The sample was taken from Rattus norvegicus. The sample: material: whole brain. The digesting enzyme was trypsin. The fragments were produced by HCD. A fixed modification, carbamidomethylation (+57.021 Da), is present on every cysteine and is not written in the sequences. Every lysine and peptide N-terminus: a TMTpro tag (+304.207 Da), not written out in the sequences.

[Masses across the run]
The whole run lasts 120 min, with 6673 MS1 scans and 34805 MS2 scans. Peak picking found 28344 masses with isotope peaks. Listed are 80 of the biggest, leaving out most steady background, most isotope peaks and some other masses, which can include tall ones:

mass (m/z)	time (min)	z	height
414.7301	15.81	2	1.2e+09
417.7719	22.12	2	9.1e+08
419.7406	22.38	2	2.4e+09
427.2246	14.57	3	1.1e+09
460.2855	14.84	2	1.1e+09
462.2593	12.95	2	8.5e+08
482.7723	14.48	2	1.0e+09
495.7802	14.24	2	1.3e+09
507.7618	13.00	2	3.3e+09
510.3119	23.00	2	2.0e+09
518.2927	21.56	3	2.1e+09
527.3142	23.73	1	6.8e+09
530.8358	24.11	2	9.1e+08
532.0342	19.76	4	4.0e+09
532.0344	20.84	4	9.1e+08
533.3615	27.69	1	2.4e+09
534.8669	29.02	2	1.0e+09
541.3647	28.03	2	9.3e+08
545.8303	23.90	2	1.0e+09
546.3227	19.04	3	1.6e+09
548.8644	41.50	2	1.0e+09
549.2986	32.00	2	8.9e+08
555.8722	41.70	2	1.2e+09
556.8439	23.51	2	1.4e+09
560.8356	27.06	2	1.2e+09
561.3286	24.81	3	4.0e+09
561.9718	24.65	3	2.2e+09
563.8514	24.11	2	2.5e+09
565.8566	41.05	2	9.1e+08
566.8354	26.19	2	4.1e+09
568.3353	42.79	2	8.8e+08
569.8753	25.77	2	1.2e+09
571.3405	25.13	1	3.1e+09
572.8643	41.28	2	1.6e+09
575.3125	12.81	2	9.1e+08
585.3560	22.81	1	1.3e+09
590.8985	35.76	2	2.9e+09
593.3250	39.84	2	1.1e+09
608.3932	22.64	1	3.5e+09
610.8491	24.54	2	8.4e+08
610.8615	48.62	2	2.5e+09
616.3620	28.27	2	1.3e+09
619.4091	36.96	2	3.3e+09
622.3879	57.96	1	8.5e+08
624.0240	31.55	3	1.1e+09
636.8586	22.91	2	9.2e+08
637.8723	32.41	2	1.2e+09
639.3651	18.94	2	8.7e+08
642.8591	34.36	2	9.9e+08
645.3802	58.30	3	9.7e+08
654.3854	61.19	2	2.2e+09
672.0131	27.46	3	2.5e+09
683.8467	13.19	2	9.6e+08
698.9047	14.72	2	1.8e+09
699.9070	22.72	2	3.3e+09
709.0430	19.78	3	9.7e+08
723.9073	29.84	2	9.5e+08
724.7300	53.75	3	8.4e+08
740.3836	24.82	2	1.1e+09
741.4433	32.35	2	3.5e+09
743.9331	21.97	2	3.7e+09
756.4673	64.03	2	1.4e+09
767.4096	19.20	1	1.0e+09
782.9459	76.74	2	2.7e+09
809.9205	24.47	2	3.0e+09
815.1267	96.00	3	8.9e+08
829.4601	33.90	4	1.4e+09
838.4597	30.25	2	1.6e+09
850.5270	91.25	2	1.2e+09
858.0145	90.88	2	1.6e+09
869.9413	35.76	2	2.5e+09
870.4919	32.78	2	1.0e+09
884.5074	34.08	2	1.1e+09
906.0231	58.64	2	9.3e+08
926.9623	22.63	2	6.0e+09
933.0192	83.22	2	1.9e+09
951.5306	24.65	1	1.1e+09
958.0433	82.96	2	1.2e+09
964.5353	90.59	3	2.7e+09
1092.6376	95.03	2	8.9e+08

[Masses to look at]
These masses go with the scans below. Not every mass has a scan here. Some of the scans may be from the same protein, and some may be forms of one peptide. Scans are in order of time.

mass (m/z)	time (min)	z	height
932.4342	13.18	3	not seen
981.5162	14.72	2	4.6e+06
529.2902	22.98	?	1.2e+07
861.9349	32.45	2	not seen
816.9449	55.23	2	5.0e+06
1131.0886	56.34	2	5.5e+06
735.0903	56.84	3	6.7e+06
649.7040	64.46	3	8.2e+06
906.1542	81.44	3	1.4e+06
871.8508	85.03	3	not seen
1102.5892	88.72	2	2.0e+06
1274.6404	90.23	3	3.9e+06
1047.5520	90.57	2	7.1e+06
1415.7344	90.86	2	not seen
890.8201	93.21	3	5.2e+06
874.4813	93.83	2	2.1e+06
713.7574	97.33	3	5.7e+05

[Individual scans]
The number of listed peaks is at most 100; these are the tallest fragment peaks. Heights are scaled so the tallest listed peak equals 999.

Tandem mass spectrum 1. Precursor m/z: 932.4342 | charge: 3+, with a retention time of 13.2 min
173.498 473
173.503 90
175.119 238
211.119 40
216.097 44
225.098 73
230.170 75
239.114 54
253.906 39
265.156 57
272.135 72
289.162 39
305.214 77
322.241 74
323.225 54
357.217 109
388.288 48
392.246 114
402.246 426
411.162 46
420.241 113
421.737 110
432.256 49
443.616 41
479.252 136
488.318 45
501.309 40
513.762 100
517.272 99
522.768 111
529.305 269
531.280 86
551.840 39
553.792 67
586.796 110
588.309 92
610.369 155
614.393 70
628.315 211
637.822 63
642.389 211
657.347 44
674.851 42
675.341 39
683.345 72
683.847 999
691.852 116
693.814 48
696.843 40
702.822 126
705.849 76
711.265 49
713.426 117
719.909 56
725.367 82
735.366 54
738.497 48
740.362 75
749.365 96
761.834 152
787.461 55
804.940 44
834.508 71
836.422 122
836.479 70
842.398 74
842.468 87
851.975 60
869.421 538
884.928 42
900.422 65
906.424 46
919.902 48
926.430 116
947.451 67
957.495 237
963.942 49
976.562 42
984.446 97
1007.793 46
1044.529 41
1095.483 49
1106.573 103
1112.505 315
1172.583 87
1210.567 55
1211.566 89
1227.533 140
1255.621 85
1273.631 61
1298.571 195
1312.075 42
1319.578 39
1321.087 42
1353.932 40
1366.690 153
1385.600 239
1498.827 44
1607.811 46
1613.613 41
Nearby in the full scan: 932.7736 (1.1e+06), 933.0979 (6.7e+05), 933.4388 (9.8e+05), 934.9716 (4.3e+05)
Peak labels: y1 at 175.119; y2 at 289.162; y3 at 402.246; y4 at 517.272; y5 at 588.309; y6 at 725.367; y8 at 869.421; y9 at 984.446; y11 at 1112.505; y12 at 1227.533; y13 at 1298.571; y14 at 1385.600; y15++ at 761.834; y18++ at 919.902; b1 at 392.246; b2 at 529.305; b2++ at 265.156; b3 at 642.389; b4 at 713.426; b4++ at 357.217; b5 at 842.468; b5++ at 421.737; b6 at 957.495; b6++ at 479.252; b7 at 1044.529; b7++ at 522.768; b8 at 1172.583; b8++ at 586.796; b9 at 1273.631; b10++ at 705.849; b11++ at 749.365; b13++ at 842.398; b15++ at 906.424; b16++ at 963.942; y2-NH3 at 272.135; y11-NH3 at 1095.483; b7-H2O++ at 513.762; b9-H2O at 1255.621; b9-H2O++ at 628.315; b10-H2O++ at 696.843; b11-H2O++ at 740.362; a2 at 501.309; a3 at 614.393; precursor-H2O+++ at 926.430; int. TH-CO at 211.119; int. SQ at 216.097; int. HS at 225.098; int. TH at 239.114; int. HSAD at 411.162; whole tag at 305.214
Sequences that fit: {"SHLAEDSQTHSADGADGSHADLNR": "99%"}
Source protein: Ankyrin 2 (Ank2, A0A0G2KAS9)

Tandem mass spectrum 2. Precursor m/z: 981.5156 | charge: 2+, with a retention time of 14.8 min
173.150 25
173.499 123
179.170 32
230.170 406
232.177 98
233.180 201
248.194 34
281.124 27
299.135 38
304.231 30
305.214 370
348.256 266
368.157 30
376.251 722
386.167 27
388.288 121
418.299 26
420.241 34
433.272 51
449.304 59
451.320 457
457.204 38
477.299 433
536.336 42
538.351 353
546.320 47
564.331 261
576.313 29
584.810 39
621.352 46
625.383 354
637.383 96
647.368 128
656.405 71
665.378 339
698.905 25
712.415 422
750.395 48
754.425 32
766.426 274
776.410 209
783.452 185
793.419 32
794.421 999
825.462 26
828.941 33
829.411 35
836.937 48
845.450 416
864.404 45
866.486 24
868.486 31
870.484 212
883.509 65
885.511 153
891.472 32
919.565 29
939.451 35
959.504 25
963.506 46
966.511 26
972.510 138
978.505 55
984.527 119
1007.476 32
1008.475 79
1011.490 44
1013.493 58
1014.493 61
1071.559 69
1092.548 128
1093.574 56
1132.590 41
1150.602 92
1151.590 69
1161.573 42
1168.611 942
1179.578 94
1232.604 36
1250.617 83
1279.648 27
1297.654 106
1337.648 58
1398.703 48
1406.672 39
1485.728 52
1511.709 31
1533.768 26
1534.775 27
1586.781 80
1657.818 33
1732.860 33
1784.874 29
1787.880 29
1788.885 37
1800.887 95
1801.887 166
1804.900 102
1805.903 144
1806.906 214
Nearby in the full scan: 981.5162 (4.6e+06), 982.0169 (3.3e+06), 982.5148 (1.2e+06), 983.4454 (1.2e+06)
Peak labels: y1 at 451.320; y2 at 538.351; y3 at 625.383; y4 at 712.415; y5 at 783.452; y6 at 870.484; y7 at 984.527; y8 at 1071.559; y9 at 1168.611; y9++ at 584.810; y10 at 1297.654; y11 at 1398.703; y12 at 1485.728; y13 at 1586.781; b1 at 376.251; b2 at 477.299; b3 at 564.331; b4 at 665.378; b5 at 794.421; b6 at 891.472; b7 at 978.505; b8 at 1092.548; b9 at 1179.578; b10 at 1250.617; b11 at 1337.648; b13 at 1511.709; y5-NH3 at 766.426; y7-H2O at 966.511; y9-H2O at 1150.602; y9-NH3 at 1151.590; y10-H2O at 1279.648; b3-H2O at 546.320; b4-H2O at 647.368; b5-H2O at 776.410; b9-H2O at 1161.573; b10-H2O at 1232.604; b12-H2O at 1406.672; a1 at 348.256; a2 at 449.304; a3 at 536.336; a4 at 637.383; precursor-H2O++ at 972.510; int. PSN-H2O at 281.124; int. PSN at 299.135; int. PSNS at 386.167; int. PSNSA at 457.204; whole tag at 305.214
Sequences that fit: {"ATSTEPSNSASSSK": "99%"}
Source protein: UBX domain-containing protein 4 (Ubxn4, Q5HZY0)

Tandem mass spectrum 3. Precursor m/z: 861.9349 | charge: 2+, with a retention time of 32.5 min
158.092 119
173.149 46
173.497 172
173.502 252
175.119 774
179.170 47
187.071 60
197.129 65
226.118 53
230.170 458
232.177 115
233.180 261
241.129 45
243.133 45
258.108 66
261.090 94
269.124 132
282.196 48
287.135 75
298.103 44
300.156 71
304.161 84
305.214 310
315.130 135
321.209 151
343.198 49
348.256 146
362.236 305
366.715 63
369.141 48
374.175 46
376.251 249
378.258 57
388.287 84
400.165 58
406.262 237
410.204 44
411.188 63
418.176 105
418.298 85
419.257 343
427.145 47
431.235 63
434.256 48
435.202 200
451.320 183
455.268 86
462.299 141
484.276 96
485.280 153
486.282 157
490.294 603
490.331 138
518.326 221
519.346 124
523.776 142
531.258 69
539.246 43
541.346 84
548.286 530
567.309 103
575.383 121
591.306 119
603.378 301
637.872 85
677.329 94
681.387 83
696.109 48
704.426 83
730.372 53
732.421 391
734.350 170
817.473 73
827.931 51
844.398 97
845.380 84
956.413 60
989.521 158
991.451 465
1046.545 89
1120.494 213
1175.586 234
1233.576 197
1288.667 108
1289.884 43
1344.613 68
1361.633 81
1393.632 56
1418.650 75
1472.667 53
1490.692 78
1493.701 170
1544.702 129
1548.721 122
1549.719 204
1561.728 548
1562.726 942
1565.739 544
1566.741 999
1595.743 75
Peak labels: y1 at 175.119; y2 at 304.161; y3 at 435.202; y4 at 548.286; y5 at 677.329; y6 at 734.350; y8 at 991.451; y9 at 1120.494; y10 at 1233.576; y11 at 1361.633; b1 at 362.236; b2 at 490.294; b3 at 603.378; b4 at 732.421; b6 at 989.521; b7 at 1046.545; b8 at 1175.586; b9 at 1288.667; y1-NH3 at 158.092; y2-NH3 at 287.135; y3-NH3 at 418.176; y4-NH3 at 531.258; y7-H2O at 844.398; y7-NH3 at 845.380; y11-NH3 at 1344.613; a2 at 462.299; a3 at 575.383; a4 at 704.426; int. GEL at 300.156; int. EQG at 315.130; int. ELM at 374.175; whole tag at 305.214
Sequences that fit: {"GQIEEQGELMER": "99%"}
Source protein: Pre-mRNA-processing factor 6 (Prpf6, A1A5S1)

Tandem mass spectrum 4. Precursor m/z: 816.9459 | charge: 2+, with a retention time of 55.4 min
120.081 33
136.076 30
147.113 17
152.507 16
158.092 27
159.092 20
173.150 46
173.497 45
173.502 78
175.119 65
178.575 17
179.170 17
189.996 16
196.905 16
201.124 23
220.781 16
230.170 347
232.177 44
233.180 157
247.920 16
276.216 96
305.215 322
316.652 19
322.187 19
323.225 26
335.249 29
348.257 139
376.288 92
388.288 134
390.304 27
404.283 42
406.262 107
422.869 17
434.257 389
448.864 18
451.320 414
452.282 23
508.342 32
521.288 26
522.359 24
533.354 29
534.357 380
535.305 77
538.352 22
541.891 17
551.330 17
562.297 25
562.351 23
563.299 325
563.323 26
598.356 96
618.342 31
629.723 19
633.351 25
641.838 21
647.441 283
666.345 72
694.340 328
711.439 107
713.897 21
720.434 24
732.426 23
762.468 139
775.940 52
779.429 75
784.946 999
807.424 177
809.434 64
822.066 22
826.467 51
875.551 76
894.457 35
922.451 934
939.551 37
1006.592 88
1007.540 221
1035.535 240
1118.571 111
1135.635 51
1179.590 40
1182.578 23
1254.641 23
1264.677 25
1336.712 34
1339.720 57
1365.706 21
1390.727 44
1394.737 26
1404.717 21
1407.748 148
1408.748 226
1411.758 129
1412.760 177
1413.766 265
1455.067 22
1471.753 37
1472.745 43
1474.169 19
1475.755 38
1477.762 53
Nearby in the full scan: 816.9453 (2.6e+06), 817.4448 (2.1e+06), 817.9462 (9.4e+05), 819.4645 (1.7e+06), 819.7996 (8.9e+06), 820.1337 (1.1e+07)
Peak labels: y1 at 451.320; y2 at 598.356; y3 at 711.439; y4 at 826.467; y5 at 939.551; b1 at 434.257; b2 at 563.299; b3 at 694.340; b4 at 807.424; b5 at 922.451; b6 at 1035.535; b7 at 1182.578; y2-CH4SO at 534.357; y3-CH4SO at 647.441; y4-CH4SO at 762.468; y4-NH3 at 809.434; y5-CH4SO at 875.551; y6-CH4SO at 1006.592; y7-CH4SO at 1135.635; b7-CH4SO at 1118.571; a1 at 406.262; a2 at 535.305; a3 at 666.345; a4 at 779.429; a5 at 894.457; a6 at 1007.540; precursor-CH4SO++ at 784.946; whole tag at 305.215
Sequences that fit: {"EEMLDIM[Oxidation]K": "99%"}
Source protein: A-type potassium channel modulatory protein KCNIP2 (Kcnip2, Q9JM59) (or a close relative)

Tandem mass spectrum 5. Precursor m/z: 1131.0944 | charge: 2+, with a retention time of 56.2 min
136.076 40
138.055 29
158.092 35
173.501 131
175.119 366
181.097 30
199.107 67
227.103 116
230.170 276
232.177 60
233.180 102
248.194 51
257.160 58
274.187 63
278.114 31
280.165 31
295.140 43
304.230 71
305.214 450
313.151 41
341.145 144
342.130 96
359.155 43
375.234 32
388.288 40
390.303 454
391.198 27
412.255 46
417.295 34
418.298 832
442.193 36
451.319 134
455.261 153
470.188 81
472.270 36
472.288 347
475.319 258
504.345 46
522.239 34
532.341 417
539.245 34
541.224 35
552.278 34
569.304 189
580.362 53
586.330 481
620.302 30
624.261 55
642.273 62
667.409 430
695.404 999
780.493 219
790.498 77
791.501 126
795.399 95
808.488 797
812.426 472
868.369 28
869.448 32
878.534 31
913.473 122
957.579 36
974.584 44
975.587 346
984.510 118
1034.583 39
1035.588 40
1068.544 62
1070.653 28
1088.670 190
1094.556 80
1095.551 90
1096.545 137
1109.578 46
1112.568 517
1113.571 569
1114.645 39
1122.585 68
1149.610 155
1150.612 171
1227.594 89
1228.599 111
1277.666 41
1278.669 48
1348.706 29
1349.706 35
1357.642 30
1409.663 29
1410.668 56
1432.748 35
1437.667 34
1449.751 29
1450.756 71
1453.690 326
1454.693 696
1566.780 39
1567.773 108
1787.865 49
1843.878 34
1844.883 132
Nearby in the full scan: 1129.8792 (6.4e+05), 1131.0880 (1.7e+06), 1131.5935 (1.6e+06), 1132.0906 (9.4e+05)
Peak labels: y1 at 175.119; y2 at 274.187; y3 at 375.234; y4 at 472.288; y5 at 586.330; y7 at 812.426; y8 at 913.473; y9 at 984.510; y10 at 1112.568; y11 at 1227.594; y13 at 1453.690; y14 at 1566.780; y17 at 1843.878; b1 at 418.298; b2 at 475.319; b3 at 532.341; b4 at 695.404; b5 at 808.488; b7 at 1034.583; b8 at 1149.610; b9 at 1277.666; b10 at 1348.706; b11 at 1449.751; y1-NH3 at 158.092; y2-NH3 at 257.160; y4-NH3 at 455.261; y5-NH3 at 569.304; y7-NH3 at 795.399; y10-H2O at 1094.556; y10-NH3 at 1095.551; a1 at 390.303; a3 at 504.345; a4 at 667.409; a5 at 780.493; precursor-NH3++ at 1122.585; int. TP-H2O at 181.097; int. TP at 199.107; int. PE at 227.103; int. GGY at 278.114; int. NPT-H2O at 295.140; int. NPT at 313.151; int. PEN at 341.145; int. PED at 342.130; int. GGYL at 391.198; int. TPEN at 442.193; int. PEDQ at 470.188; int. PENPT at 539.245; int. PEDQA at 541.224; int. PEDQAT at 642.273; immonium Y at 136.076; whole tag at 305.214; b7 isotope at 1035.588; y10 isotope at 1113.571; b8 isotope at 1150.612; y11 isotope at 1228.599; b9 isotope at 1278.669; b10 isotope at 1349.706
Sequences that fit: {"LGGYLPEDQATPENPTVR": "99%"}
Source protein: DnaJ heat shock protein family (Hsp40) member C13 (Dnajc13, A0A8I6AFJ7)

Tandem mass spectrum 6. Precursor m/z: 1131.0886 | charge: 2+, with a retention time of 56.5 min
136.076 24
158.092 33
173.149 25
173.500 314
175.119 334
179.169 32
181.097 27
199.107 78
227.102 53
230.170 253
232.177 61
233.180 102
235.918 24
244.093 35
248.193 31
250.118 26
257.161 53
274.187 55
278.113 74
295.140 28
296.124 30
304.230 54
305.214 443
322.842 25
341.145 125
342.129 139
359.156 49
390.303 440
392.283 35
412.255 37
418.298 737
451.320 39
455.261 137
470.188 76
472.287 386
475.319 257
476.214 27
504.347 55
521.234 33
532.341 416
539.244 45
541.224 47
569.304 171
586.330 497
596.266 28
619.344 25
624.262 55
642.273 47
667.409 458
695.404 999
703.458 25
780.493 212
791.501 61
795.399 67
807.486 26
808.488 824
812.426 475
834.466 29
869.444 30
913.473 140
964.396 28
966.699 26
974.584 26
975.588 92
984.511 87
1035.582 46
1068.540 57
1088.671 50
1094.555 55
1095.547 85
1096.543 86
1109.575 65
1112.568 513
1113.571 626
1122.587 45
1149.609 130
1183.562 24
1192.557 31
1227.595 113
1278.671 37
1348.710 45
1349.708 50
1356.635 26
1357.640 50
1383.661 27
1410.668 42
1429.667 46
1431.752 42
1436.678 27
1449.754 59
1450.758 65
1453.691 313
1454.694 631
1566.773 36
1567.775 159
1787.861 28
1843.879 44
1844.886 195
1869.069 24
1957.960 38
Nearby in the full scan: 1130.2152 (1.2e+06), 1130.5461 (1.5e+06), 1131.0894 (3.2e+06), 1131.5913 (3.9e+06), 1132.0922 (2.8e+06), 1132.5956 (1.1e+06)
The same precursor as scan 5 and at about the same time. Recurring here: that scan's y7, y8, y9, y10, y11, y13, y14 and y17.
Peak labels: y1 at 175.119; y2 at 274.187; y4 at 472.287; y5 at 586.330; y7 at 812.426; y8 at 913.473; y9 at 984.511; y10 at 1112.568; y11 at 1227.595; y12 at 1356.635; y13 at 1453.691; y14 at 1566.773; y17 at 1843.879; b1 at 418.298; b2 at 475.319; b3 at 532.341; b4 at 695.404; b5 at 808.488; b8 at 1149.609; b10 at 1348.710; b11 at 1449.754; y1-NH3 at 158.092; y2-NH3 at 257.161; y4-NH3 at 455.261; y5-NH3 at 569.304; y7-NH3 at 795.399; y10-H2O at 1094.555; y10-NH3 at 1095.547; b11-H2O at 1431.752; a1 at 390.303; a3 at 504.347; a4 at 667.409; a5 at 780.493; int. TP-H2O at 181.097; int. TP at 199.107; int. PE at 227.102; int. DQ at 244.093; int. GGY at 278.113; int. PEN at 341.145; int. PED at 342.129; int. PEDQ at 470.188; int. PENPT at 539.244; int. PEDQA at 541.224; int. PEDQAT at 642.273; immonium Y at 136.076; whole tag at 305.214; y10-NH3 isotope at 1096.543; y10 isotope at 1113.571; b10 isotope at 1349.708; b11 isotope at 1450.758
Sequences that fit: {"LGGYLPEDQATPENPTVR": "99%"}
Source protein: DnaJ heat shock protein family (Hsp40) member C13 (Dnajc13, A0A8I6AFJ7)

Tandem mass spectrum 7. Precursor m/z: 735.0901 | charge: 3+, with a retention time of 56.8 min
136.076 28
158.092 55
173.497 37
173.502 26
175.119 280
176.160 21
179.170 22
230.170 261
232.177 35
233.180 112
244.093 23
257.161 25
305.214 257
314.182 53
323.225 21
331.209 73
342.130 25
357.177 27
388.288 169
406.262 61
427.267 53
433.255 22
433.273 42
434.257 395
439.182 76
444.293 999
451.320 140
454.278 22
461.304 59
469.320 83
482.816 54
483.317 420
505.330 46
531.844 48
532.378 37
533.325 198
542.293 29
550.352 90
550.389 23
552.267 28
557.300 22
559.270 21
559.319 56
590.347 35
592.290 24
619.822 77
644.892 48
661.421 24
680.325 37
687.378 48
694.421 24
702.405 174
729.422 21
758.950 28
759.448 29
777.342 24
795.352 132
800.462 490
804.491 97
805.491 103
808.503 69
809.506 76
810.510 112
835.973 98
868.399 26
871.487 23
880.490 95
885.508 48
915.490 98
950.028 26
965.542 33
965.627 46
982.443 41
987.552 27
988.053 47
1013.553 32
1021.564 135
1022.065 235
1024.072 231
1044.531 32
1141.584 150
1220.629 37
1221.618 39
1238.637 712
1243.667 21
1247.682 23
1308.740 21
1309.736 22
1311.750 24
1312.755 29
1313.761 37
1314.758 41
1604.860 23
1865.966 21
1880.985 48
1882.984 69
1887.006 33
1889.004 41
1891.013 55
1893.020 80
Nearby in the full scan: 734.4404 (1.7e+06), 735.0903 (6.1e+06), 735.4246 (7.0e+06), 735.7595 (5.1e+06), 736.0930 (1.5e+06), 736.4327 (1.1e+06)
Peak labels: y1 at 175.119; y3 at 331.209; y4 at 444.293; y5 at 559.319; y6 at 687.378; y7 at 800.462; y8 at 915.490; y9 at 1044.531; y10 at 1141.584; y11 at 1238.637; y11++ at 619.822; y12++ at 835.973; y13++ at 885.508; b1 at 434.257; b2 at 533.325; b3 at 965.627; b3++ at 483.317; b4++ at 531.844; b6++ at 644.892; b7++ at 702.405; b8++ at 758.950; b10++ at 880.490; b12++ at 965.542; y1-NH3 at 158.092; y2-NH3 at 257.161; y3-NH3 at 314.182; y4-NH3 at 427.267; y5-NH3 at 542.293; y11-H2O at 1220.629; y11-NH3 at 1221.618; b10-H2O++ at 871.487; a1 at 406.262; a2 at 505.330; precursor-NH3+++ at 729.422; int. QD at 244.093; int. PED at 342.130; int. DLQ at 357.177; int. PPED at 439.182; int. VK at 532.378; int. PPEDL at 552.267; int. PPEDLQ at 680.325; whole tag at 305.214; b8++ isotope at 759.448
Sequences that fit: {"EVKPPEDLQDLGVR": "99%"}
Source protein: ATP-binding cassette sub-family C member 8 (Abcc8, Q09429)

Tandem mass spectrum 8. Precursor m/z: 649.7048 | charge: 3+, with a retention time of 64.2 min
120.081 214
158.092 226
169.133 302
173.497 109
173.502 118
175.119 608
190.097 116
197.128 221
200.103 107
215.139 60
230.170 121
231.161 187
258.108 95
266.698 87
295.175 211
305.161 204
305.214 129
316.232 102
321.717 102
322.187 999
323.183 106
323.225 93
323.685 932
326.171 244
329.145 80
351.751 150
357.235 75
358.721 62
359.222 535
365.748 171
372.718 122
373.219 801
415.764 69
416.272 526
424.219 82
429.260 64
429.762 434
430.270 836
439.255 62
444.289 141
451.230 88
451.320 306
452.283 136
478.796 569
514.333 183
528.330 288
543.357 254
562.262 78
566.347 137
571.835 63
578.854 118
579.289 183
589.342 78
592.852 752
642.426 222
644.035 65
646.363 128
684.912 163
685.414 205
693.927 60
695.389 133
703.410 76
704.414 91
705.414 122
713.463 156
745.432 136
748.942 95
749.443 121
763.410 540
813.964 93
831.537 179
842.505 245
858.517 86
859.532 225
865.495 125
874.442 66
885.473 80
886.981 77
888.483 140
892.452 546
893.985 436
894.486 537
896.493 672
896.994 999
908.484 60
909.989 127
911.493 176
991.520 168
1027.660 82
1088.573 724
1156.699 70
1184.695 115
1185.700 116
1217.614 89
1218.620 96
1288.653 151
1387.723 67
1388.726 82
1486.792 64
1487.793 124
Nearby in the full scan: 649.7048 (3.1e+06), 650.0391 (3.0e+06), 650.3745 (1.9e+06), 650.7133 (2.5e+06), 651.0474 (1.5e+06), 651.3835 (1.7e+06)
Peak labels: y1 at 175.119; y2 at 322.187; y3 at 451.230; y4 at 579.289; y6 at 763.410; y7 at 892.452; y8 at 991.520; y9 at 1088.573; y10 at 1217.614; y11 at 1288.653; y12 at 1387.723; y13 at 1486.792; b1++ at 231.161; b4++ at 365.748; b5 at 859.532; b5++ at 430.270; b6++ at 478.796; b7++ at 528.330; b8 at 1184.695; b8++ at 592.852; b10++ at 684.912; b11++ at 748.942; y1-NH3 at 158.092; y2-NH3 at 305.161; y4-NH3 at 562.262; y7-H2O at 874.442; b2-NH3 at 543.357; b3-NH3 at 642.426; b3-NH3++ at 321.717; b4-NH3 at 713.463; b4-NH3++ at 357.235; b5-NH3 at 842.505; a5 at 831.537; a8 at 1156.699; precursor-NH3+++ at 644.035; int. PV-CO at 169.133; int. PV at 197.128; int. AQ at 200.103; int. QE at 258.108; int. EPV at 326.171; int. AQE at 329.145; int. PVEL at 439.255; immonium F at 120.081; whole tag at 305.214; b10++ isotope at 685.414; b11++ isotope at 749.443; b8 isotope at 1185.700; y10 isotope at 1218.620; y12 isotope at 1388.726
Sequences that fit: {"RVVAEPVELAQEFR": "99%"}
Source protein: NADH dehydrogenase [ubiquinone] iron-sulfur protein 3, mitochondrial (Ndufs3, D3ZG43)

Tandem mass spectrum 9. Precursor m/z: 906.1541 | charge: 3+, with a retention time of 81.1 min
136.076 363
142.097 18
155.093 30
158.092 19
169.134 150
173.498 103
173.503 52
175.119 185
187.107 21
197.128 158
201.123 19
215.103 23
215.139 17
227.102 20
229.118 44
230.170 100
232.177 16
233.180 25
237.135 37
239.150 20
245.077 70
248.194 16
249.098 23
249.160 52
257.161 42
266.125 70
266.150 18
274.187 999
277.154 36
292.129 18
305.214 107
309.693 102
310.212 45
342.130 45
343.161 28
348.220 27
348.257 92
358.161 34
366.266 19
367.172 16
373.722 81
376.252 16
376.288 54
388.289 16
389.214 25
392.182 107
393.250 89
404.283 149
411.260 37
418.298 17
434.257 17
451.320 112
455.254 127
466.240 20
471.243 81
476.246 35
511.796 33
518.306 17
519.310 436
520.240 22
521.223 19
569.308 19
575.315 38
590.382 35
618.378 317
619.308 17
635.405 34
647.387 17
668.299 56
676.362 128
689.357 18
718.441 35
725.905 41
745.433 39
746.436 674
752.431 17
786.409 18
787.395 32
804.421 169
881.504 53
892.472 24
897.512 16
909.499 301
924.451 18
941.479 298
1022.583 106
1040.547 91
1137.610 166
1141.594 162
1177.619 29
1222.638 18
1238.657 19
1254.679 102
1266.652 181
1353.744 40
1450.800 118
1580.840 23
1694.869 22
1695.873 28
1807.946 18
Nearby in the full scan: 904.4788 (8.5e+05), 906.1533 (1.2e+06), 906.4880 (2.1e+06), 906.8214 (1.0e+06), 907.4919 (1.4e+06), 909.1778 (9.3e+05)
Peak labels: y1 at 175.119; y2 at 274.187; y3 at 389.214; y4 at 476.246; y5 at 575.315; y6 at 676.362; y7 at 804.421; y8 at 941.479; y8++ at 471.243; y9 at 1040.547; y10 at 1141.594; y11 at 1254.679; y12 at 1353.744; y13 at 1450.800; y13++ at 725.905; y15 at 1694.869; y16 at 1807.946; b1 at 404.283; b2 at 519.310; b3 at 618.378; b4 at 746.436; b5 at 909.499; b6 at 1022.583; b7 at 1137.610; b8 at 1266.652; y1-NH3 at 158.092; y2-NH3 at 257.161; y7-H2O at 786.409; y7-NH3 at 787.395; y8-NH3 at 924.451; b5-NH3 at 892.472; a1 at 376.288; a3 at 590.382; a4 at 718.441; a5 at 881.504; a8 at 1238.657; int. PV-CO at 169.134; int. VS at 187.107; int. PV at 197.128; int. TV at 201.123; int. DV at 215.103; int. LT at 215.139; int. EP at 227.102; int. LD at 229.118; int. VH at 237.135; int. DE at 245.077; int. YL-CO at 249.160; int. HQ at 266.125; int. YL at 277.154; int. QY at 292.129; int. PVL at 310.212; int. DEP at 342.130; int. DVQ at 343.161; int. LDE at 358.161; int. HQT at 367.172; int. YLD at 392.182; int. PVLT at 411.260; int. TVHQ at 466.240; int. QYLD at 520.240; int. YLDE at 521.223; int. PVLTVH at 647.387; immonium Y at 136.076; whole tag at 305.214; y15 isotope at 1695.873
Sequences that fit: {"VDVQYLDEPVLTVHQTVSDVR": "99%"}
Source protein: MAM domain-containing glycosylphosphatidylinositol anchor protein 1 (Mdga1, P85171)

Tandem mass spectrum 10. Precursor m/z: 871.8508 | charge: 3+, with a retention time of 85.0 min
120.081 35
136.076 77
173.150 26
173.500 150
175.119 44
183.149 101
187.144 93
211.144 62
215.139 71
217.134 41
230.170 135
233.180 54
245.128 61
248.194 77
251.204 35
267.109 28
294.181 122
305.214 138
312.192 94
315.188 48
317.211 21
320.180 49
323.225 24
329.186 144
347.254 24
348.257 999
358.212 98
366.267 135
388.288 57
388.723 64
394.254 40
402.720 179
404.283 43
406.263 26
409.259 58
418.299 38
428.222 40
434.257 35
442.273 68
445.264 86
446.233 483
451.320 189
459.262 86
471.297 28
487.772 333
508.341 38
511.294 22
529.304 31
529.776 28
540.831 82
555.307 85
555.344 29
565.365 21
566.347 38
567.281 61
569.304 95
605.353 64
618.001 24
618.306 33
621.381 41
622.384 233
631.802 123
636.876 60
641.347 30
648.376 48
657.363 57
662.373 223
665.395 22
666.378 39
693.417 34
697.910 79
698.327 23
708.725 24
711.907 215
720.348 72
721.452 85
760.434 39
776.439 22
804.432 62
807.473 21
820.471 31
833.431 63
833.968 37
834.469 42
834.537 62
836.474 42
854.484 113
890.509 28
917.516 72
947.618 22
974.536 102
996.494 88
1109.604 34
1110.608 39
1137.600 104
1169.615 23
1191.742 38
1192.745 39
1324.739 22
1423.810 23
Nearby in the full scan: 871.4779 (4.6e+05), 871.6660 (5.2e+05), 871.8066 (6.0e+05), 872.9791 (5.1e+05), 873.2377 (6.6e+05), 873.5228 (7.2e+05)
Peak labels: y1 at 451.320; y2 at 565.365; y3 at 622.384; y4 at 721.452; y5 at 834.537; y6 at 947.618; y8 at 1191.742; b1 at 404.283; b4++ at 540.831; b5++ at 605.353; b6++ at 662.373; b7++ at 711.907; b8++ at 760.434; b9++ at 833.968; b10++ at 890.509; y5-NH3++ at 409.259; immonium F at 120.081; whole tag at 305.214; b9++ isotope at 834.469; y8 isotope at 1192.745
Sequences that fit: {"VKEDENVPFLLVGNK": "99%"}
Source protein: Ras-related protein Ral-A (Rala, P63322)

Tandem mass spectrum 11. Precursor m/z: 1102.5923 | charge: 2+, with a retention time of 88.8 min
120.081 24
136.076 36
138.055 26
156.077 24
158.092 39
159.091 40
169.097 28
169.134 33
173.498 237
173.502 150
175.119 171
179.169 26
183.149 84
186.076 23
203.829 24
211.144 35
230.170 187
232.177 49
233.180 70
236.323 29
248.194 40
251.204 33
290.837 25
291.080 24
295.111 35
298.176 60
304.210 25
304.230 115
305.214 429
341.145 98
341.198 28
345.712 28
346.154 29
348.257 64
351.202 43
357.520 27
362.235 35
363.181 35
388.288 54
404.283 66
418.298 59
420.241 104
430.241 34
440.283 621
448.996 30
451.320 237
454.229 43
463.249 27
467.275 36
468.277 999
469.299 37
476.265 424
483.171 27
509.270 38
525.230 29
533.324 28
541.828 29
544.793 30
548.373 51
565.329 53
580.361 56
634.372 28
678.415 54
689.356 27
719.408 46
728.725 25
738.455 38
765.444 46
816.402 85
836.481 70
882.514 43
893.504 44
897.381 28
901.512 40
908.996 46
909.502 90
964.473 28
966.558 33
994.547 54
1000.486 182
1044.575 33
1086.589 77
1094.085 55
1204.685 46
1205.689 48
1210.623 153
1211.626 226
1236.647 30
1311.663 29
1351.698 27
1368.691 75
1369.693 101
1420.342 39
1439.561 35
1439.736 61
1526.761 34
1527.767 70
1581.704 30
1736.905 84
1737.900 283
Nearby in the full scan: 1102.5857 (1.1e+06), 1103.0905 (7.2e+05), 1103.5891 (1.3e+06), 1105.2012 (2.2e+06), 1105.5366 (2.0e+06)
Peak labels: y1 at 175.119; y3 at 363.181; y4 at 476.265; y7 at 816.402; y9 at 1000.486; y11 at 1210.623; y12 at 1311.663; y13 at 1368.691; y14 at 1439.736; y15 at 1526.761; y17 at 1736.905; b1 at 468.277; b2 at 565.329; b3 at 678.415; b4 at 765.444; b5 at 836.481; b6 at 893.504; b7 at 994.547; b9 at 1204.685; y1-NH3 at 158.092; y3-NH3 at 346.154; a1 at 440.283; a7 at 966.558; int. PL-CO at 183.149; int. PL at 211.144; int. PLS at 298.176; int. PQD at 341.145; int. PQDL at 454.229; int. PSPQD at 525.230; immonium Y at 136.076; whole tag at 305.214; b9 isotope at 1205.689; y11 isotope at 1211.626; y13 isotope at 1369.693
Sequences that fit: {"YPLSAGTPLPSPQDLMGR": "99%"}
Source protein: 1-phosphatidylinositol 4,5-bisphosphate phosphodiesterase (Plcb3, Q45QJ4)

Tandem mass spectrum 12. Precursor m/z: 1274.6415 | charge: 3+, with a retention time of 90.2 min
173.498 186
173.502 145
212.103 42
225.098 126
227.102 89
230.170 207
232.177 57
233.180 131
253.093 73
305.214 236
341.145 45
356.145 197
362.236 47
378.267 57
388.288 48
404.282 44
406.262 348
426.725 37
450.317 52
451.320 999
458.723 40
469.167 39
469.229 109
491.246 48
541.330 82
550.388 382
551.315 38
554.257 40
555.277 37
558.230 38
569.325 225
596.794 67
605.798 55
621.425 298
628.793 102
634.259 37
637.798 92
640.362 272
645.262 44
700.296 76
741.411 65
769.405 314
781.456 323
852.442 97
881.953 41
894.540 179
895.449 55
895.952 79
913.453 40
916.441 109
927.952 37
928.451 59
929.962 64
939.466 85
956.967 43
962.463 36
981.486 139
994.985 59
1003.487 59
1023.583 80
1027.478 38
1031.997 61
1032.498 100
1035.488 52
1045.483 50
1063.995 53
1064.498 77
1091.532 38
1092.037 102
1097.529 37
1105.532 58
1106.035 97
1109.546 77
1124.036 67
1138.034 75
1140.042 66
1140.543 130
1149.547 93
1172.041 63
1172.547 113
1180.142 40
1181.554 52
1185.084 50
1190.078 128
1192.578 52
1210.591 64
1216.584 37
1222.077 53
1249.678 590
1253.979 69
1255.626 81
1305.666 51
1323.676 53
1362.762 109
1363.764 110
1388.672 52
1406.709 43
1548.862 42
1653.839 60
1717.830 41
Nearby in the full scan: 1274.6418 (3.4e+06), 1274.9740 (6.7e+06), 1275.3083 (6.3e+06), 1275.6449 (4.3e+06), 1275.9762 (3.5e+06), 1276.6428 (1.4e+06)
Peak labels: y1 at 451.320; y2 at 550.388; y3 at 621.425; y4 at 781.456; y5 at 894.540; y6 at 1023.583; y8 at 1249.678; y9 at 1362.762; y11 at 1548.862; b1 at 406.262; b2 at 569.325; b3 at 640.362; b4 at 769.405; b5 at 916.441; b6 at 1045.483; b15++ at 1035.488; b16++ at 1063.995; b2-H2O at 551.315; b5-CH4SO at 852.442; b6-CH4SO at 981.486; b6-H2O at 1027.478; b7-CH4SO at 1109.546; b8-CH4SO at 1210.591; b9-CH4SO at 1323.676; b18-H2O++ at 1172.041; b19-NH3++ at 1222.077; a1 at 378.267; a2 at 541.330; a4 at 741.411; int. HS at 225.098; int. PE at 227.102; int. DH at 253.093; int. PEE at 356.145; int. DHSE at 469.167; int. LPEE at 469.229; int. PEELCA at 700.296; whole tag at 305.214; b16++ isotope at 1064.498; b18-H2O++ isotope at 1172.547; y9 isotope at 1363.764
Sequences that fit: {"TYAEM[Oxidation]EQTITLDHSEGFSVLPEELCAVK": "99%"}
Source protein: Ankyrin 2 (Ank2, A0A0G2KAS9)

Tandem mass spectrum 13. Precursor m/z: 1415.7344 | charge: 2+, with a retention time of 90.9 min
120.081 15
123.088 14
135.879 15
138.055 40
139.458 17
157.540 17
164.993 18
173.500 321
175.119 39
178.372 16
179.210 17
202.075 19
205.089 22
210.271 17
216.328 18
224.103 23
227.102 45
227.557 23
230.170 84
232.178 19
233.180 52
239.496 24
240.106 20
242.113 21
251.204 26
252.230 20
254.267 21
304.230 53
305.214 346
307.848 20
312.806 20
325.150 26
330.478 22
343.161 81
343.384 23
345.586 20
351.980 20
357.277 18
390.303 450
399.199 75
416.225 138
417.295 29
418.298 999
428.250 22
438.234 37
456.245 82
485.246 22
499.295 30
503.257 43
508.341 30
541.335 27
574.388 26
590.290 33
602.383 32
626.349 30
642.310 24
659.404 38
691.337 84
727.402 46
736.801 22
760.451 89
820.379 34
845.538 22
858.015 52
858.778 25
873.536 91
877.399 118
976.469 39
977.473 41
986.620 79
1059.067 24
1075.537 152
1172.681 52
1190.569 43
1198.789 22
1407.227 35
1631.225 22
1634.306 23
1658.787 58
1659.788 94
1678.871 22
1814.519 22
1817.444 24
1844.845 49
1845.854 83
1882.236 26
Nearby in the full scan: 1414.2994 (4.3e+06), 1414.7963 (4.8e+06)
Peak labels: y1 at 175.119; y4 at 416.225; y5 at 503.257; y6 at 590.290; y7 at 691.337; y8 at 820.379; y9 at 877.399; y10 at 976.469; y11 at 1075.537; y12 at 1190.569; y16 at 1658.787; y18 at 1844.845; b1 at 418.298; b3 at 602.383; b4 at 659.404; b5 at 760.451; b6 at 873.536; b7 at 986.620; b9 at 1172.681; y4-NH3 at 399.199; y5-H2O at 485.246; a1 at 390.303; a3 at 574.388; a6 at 845.538; precursor-NH3++ at 1407.227; int. PSG-H2O at 224.103; int. EP at 227.102; int. PSG at 242.113; int. PSGT at 343.161; int. PSGTL at 456.245; whole tag at 305.214; y10 isotope at 977.473; y16 isotope at 1659.788; y18 isotope at 1845.854
Sequences that fit: {"LPSGTLIGEPELEDVVGETSSPGSR": "99%"}
Source protein: Rab11 family-interacting protein 5 (Rab11fip5, A0A0G2K1W1)

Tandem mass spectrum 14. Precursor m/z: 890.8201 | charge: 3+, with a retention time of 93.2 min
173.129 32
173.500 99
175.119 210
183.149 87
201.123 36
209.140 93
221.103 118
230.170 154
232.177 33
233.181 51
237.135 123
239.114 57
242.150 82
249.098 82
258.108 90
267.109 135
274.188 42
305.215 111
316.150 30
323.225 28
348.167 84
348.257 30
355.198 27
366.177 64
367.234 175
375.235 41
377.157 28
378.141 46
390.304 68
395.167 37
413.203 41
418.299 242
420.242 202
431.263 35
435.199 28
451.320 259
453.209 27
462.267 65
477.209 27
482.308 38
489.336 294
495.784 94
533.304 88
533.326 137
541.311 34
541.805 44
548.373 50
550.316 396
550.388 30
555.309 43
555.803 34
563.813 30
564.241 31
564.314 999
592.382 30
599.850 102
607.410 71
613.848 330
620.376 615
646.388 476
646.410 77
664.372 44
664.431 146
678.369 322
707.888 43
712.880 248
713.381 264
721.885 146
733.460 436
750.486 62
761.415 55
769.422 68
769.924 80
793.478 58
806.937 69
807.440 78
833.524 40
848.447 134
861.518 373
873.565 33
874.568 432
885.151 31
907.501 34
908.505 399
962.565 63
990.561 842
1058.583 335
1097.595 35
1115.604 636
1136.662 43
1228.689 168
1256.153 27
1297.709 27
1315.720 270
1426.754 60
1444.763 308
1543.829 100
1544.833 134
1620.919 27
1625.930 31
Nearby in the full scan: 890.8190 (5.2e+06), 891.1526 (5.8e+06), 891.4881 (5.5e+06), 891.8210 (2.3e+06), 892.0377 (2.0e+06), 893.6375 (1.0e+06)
Peak labels: y1 at 175.119; y2 at 274.188; y3 at 375.235; y4 at 462.267; y5 at 533.304; y6 at 646.388; y7 at 761.415; y8 at 848.447; y10 at 1058.583; y11 at 1115.604; y12 at 1228.689; y13 at 1315.720; y14 at 1444.763; y15 at 1543.829; b1 at 418.299; b2 at 489.336; b3 at 620.376; b4 at 733.460; b5 at 861.518; b6 at 990.561; b7++ at 564.314; b8++ at 613.848; b9++ at 678.369; b10++ at 721.885; b12++ at 806.937; y11-H2O at 1097.595; y13-H2O at 1297.709; y14-H2O at 1426.754; b7-H2O++ at 555.309; b7-NH3++ at 555.803; b10-H2O++ at 712.880; b11-H2O++ at 769.422; a1 at 390.304; a3 at 592.382; a5 at 833.524; a6 at 962.565; precursor-NH3+++ at 885.151; int. SL-CO at 173.129; int. SL at 201.123; int. HV-CO at 209.140; int. HV at 237.135; int. EH-CO at 239.114; int. LQ at 242.150; int. EH-H2O at 249.098; int. QE at 258.108; int. EH at 267.109; int. VES at 316.150; int. EHV-H2O at 348.167; int. SLGP at 355.198; int. EHV at 366.177; int. QEH-H2O at 377.157; int. QEH at 395.167; int. PISD at 413.203; int. HVES at 453.209; whole tag at 305.215; b10-H2O++ isotope at 713.381; b11-H2O++ isotope at 769.924; b12++ isotope at 807.440; y15 isotope at 1544.833
Sequences that fit: {"LAMLQEHVESLGPISDLASTVR": "99%"}
Source protein: Cytoskeleton-associated protein 4 (Ckap4, D3ZH41)
Probably co-isolated: DLLFDPLGGVK (2+, m/z 891.54): y1 at 451.320; b2 at 533.326; y2 at 550.388; y3 at 607.410; b3 at 646.410; y4 at 664.431; b4 at 793.478; y6 at 874.568; b5 at 908.505; y8 at 1136.662

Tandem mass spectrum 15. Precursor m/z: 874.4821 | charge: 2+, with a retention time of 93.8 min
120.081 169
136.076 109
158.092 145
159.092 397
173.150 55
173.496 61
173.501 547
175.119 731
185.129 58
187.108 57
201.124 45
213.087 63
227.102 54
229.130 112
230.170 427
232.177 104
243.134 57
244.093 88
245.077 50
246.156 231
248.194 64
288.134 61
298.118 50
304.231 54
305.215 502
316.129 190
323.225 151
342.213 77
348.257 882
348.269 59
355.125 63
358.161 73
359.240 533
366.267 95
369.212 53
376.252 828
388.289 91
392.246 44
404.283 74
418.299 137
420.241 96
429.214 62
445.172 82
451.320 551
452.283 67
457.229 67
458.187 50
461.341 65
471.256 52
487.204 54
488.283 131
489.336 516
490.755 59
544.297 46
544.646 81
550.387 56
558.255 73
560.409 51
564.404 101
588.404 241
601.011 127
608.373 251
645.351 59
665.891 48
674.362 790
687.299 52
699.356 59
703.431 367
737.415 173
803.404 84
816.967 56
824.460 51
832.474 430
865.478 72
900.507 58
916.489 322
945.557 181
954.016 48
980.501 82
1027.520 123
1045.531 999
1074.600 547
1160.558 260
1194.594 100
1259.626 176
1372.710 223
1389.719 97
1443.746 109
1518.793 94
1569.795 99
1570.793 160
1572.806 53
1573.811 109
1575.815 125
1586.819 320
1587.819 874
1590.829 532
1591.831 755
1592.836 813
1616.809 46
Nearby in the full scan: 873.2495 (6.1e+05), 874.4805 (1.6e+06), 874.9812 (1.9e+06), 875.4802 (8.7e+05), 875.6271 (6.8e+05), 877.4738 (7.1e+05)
Peak labels: y1 at 175.119; y2 at 246.156; y3 at 359.240; y4 at 488.283; y5 at 674.362; y6 at 803.404; y7 at 916.489; y8 at 1045.531; y9 at 1160.558; y10 at 1259.626; y11 at 1372.710; b1 at 376.252; b2 at 489.336; b3 at 588.404; b4 at 703.431; b5 at 832.474; b6 at 945.557; b7 at 1074.600; b9 at 1389.719; y1-NH3 at 158.092; y2-NH3 at 229.130; y3-NH3 at 342.213; y4-NH3 at 471.256; y8-H2O at 1027.520; a1 at 348.257; a2 at 461.341; a3 at 560.409; precursor-H2O++ at 865.478; int. IA at 185.129; int. EL at 243.134; int. DE at 245.077; int. EW-CO at 288.134; int. EW-H2O at 298.118; int. EW at 316.129; int. DEL at 358.161; int. LEW at 429.214; int. EWE at 445.172; int. LVDE at 457.229; int. DELE at 487.204; int. ELEW at 558.255; immonium W at 159.092; whole tag at 305.215
Sequences that fit: {"ALVDELEWEIAR": "99%"}
Source protein: Canopy FGF signaling regulator 2 (Cnpy2, F7F9V5)

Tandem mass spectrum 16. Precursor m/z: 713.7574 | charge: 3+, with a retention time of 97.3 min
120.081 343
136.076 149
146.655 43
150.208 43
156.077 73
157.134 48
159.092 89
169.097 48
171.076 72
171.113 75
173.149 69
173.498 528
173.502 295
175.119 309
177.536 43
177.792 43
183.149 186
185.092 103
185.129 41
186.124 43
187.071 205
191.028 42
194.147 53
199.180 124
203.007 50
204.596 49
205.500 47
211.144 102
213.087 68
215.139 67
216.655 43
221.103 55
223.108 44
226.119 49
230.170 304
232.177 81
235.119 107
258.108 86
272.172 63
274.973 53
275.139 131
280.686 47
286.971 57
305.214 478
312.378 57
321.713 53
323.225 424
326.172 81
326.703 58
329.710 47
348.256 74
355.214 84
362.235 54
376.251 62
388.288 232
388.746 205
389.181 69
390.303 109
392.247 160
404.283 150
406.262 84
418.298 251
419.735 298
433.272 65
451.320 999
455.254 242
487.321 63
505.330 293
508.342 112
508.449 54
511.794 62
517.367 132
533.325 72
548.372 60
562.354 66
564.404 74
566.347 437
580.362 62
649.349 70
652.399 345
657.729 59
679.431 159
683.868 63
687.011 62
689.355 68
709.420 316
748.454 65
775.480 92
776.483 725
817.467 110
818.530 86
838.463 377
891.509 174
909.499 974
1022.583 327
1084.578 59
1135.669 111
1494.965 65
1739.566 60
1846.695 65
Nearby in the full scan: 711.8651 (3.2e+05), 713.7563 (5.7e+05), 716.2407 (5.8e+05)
Peak labels: y1 at 451.320; y2 at 566.347; y3 at 679.431; y4 at 776.483; y4++ at 388.746; y5 at 891.509; b1 at 392.247; b2 at 505.330; b3 at 652.399; b4 at 709.420; b5 at 838.463; b6 at 909.499; b7 at 1022.583; b8 at 1135.669; b2-H2O at 487.321; int. AL-CO at 157.134; int. PL-CO at 183.149; int. DP-CO at 185.092; int. AL at 185.129; int. GE at 187.071; int. PL at 211.144; int. DP at 213.087; int. GEA at 258.108; int. IDP at 326.172; immonium F at 120.081; whole tag at 305.214
Sequences that fit: {"SIFGEALLIDPLDK": "99%"}
Source protein: 1-phosphatidylinositol 4,5-bisphosphate phosphodiesterase (Plcb3, Q45QJ4)

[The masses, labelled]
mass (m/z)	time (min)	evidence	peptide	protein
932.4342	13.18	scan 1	SHLAEDSQTHSADGADGSHADLNR	Ank2
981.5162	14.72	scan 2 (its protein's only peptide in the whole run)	ATSTEPSNSASSSK	Ubxn4 (rests on one peptide)
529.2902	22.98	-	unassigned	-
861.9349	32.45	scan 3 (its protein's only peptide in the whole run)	GQIEEQGELMER	Prpf6 (rests on one peptide)
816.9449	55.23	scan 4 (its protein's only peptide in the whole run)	EEMLDIM[Oxidation]K	Kcnip2 (or a close relative) (rests on one peptide)
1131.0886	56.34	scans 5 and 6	LGGYLPEDQATPENPTVR	Dnajc13
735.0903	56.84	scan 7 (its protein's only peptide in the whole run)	EVKPPEDLQDLGVR	Abcc8 (rests on one peptide)
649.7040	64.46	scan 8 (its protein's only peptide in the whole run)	RVVAEPVELAQEFR	Ndufs3 (rests on one peptide)
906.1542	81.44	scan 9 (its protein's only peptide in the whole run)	VDVQYLDEPVLTVHQTVSDVR	Mdga1 (rests on one peptide)
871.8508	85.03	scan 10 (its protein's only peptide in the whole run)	VKEDENVPFLLVGNK	Rala (rests on one peptide)
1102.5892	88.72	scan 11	YPLSAGTPLPSPQDLMGR	Plcb3
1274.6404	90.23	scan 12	TYAEM[Oxidation]EQTITLDHSEGFSVLPEELCAVK	Ank2
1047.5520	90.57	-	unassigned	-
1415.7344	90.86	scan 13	LPSGTLIGEPELEDVVGETSSPGSR	Rab11fip5
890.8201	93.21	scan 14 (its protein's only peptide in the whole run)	LAMLQEHVESLGPISDLASTVR	Ckap4 (rests on one peptide)
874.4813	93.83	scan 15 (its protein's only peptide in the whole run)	ALVDELEWEIAR	Cnpy2 (rests on one peptide)
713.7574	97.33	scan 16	SIFGEALLIDPLDK	Plcb3

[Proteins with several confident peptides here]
- Scans 1 and 12: 2 peptides of Ankyrin 2 (Ank2, A0A0G2KAS9). These scans cover residues 2753-2776 and 3670-3697 of its 4013 residues.
- Scans 11 and 16: 2 peptides of 1-phosphatidylinositol 4,5-bisphosphate phosphodiesterase (Plcb3, Q45QJ4). These scans cover residues 436-467 of its 1241 residues.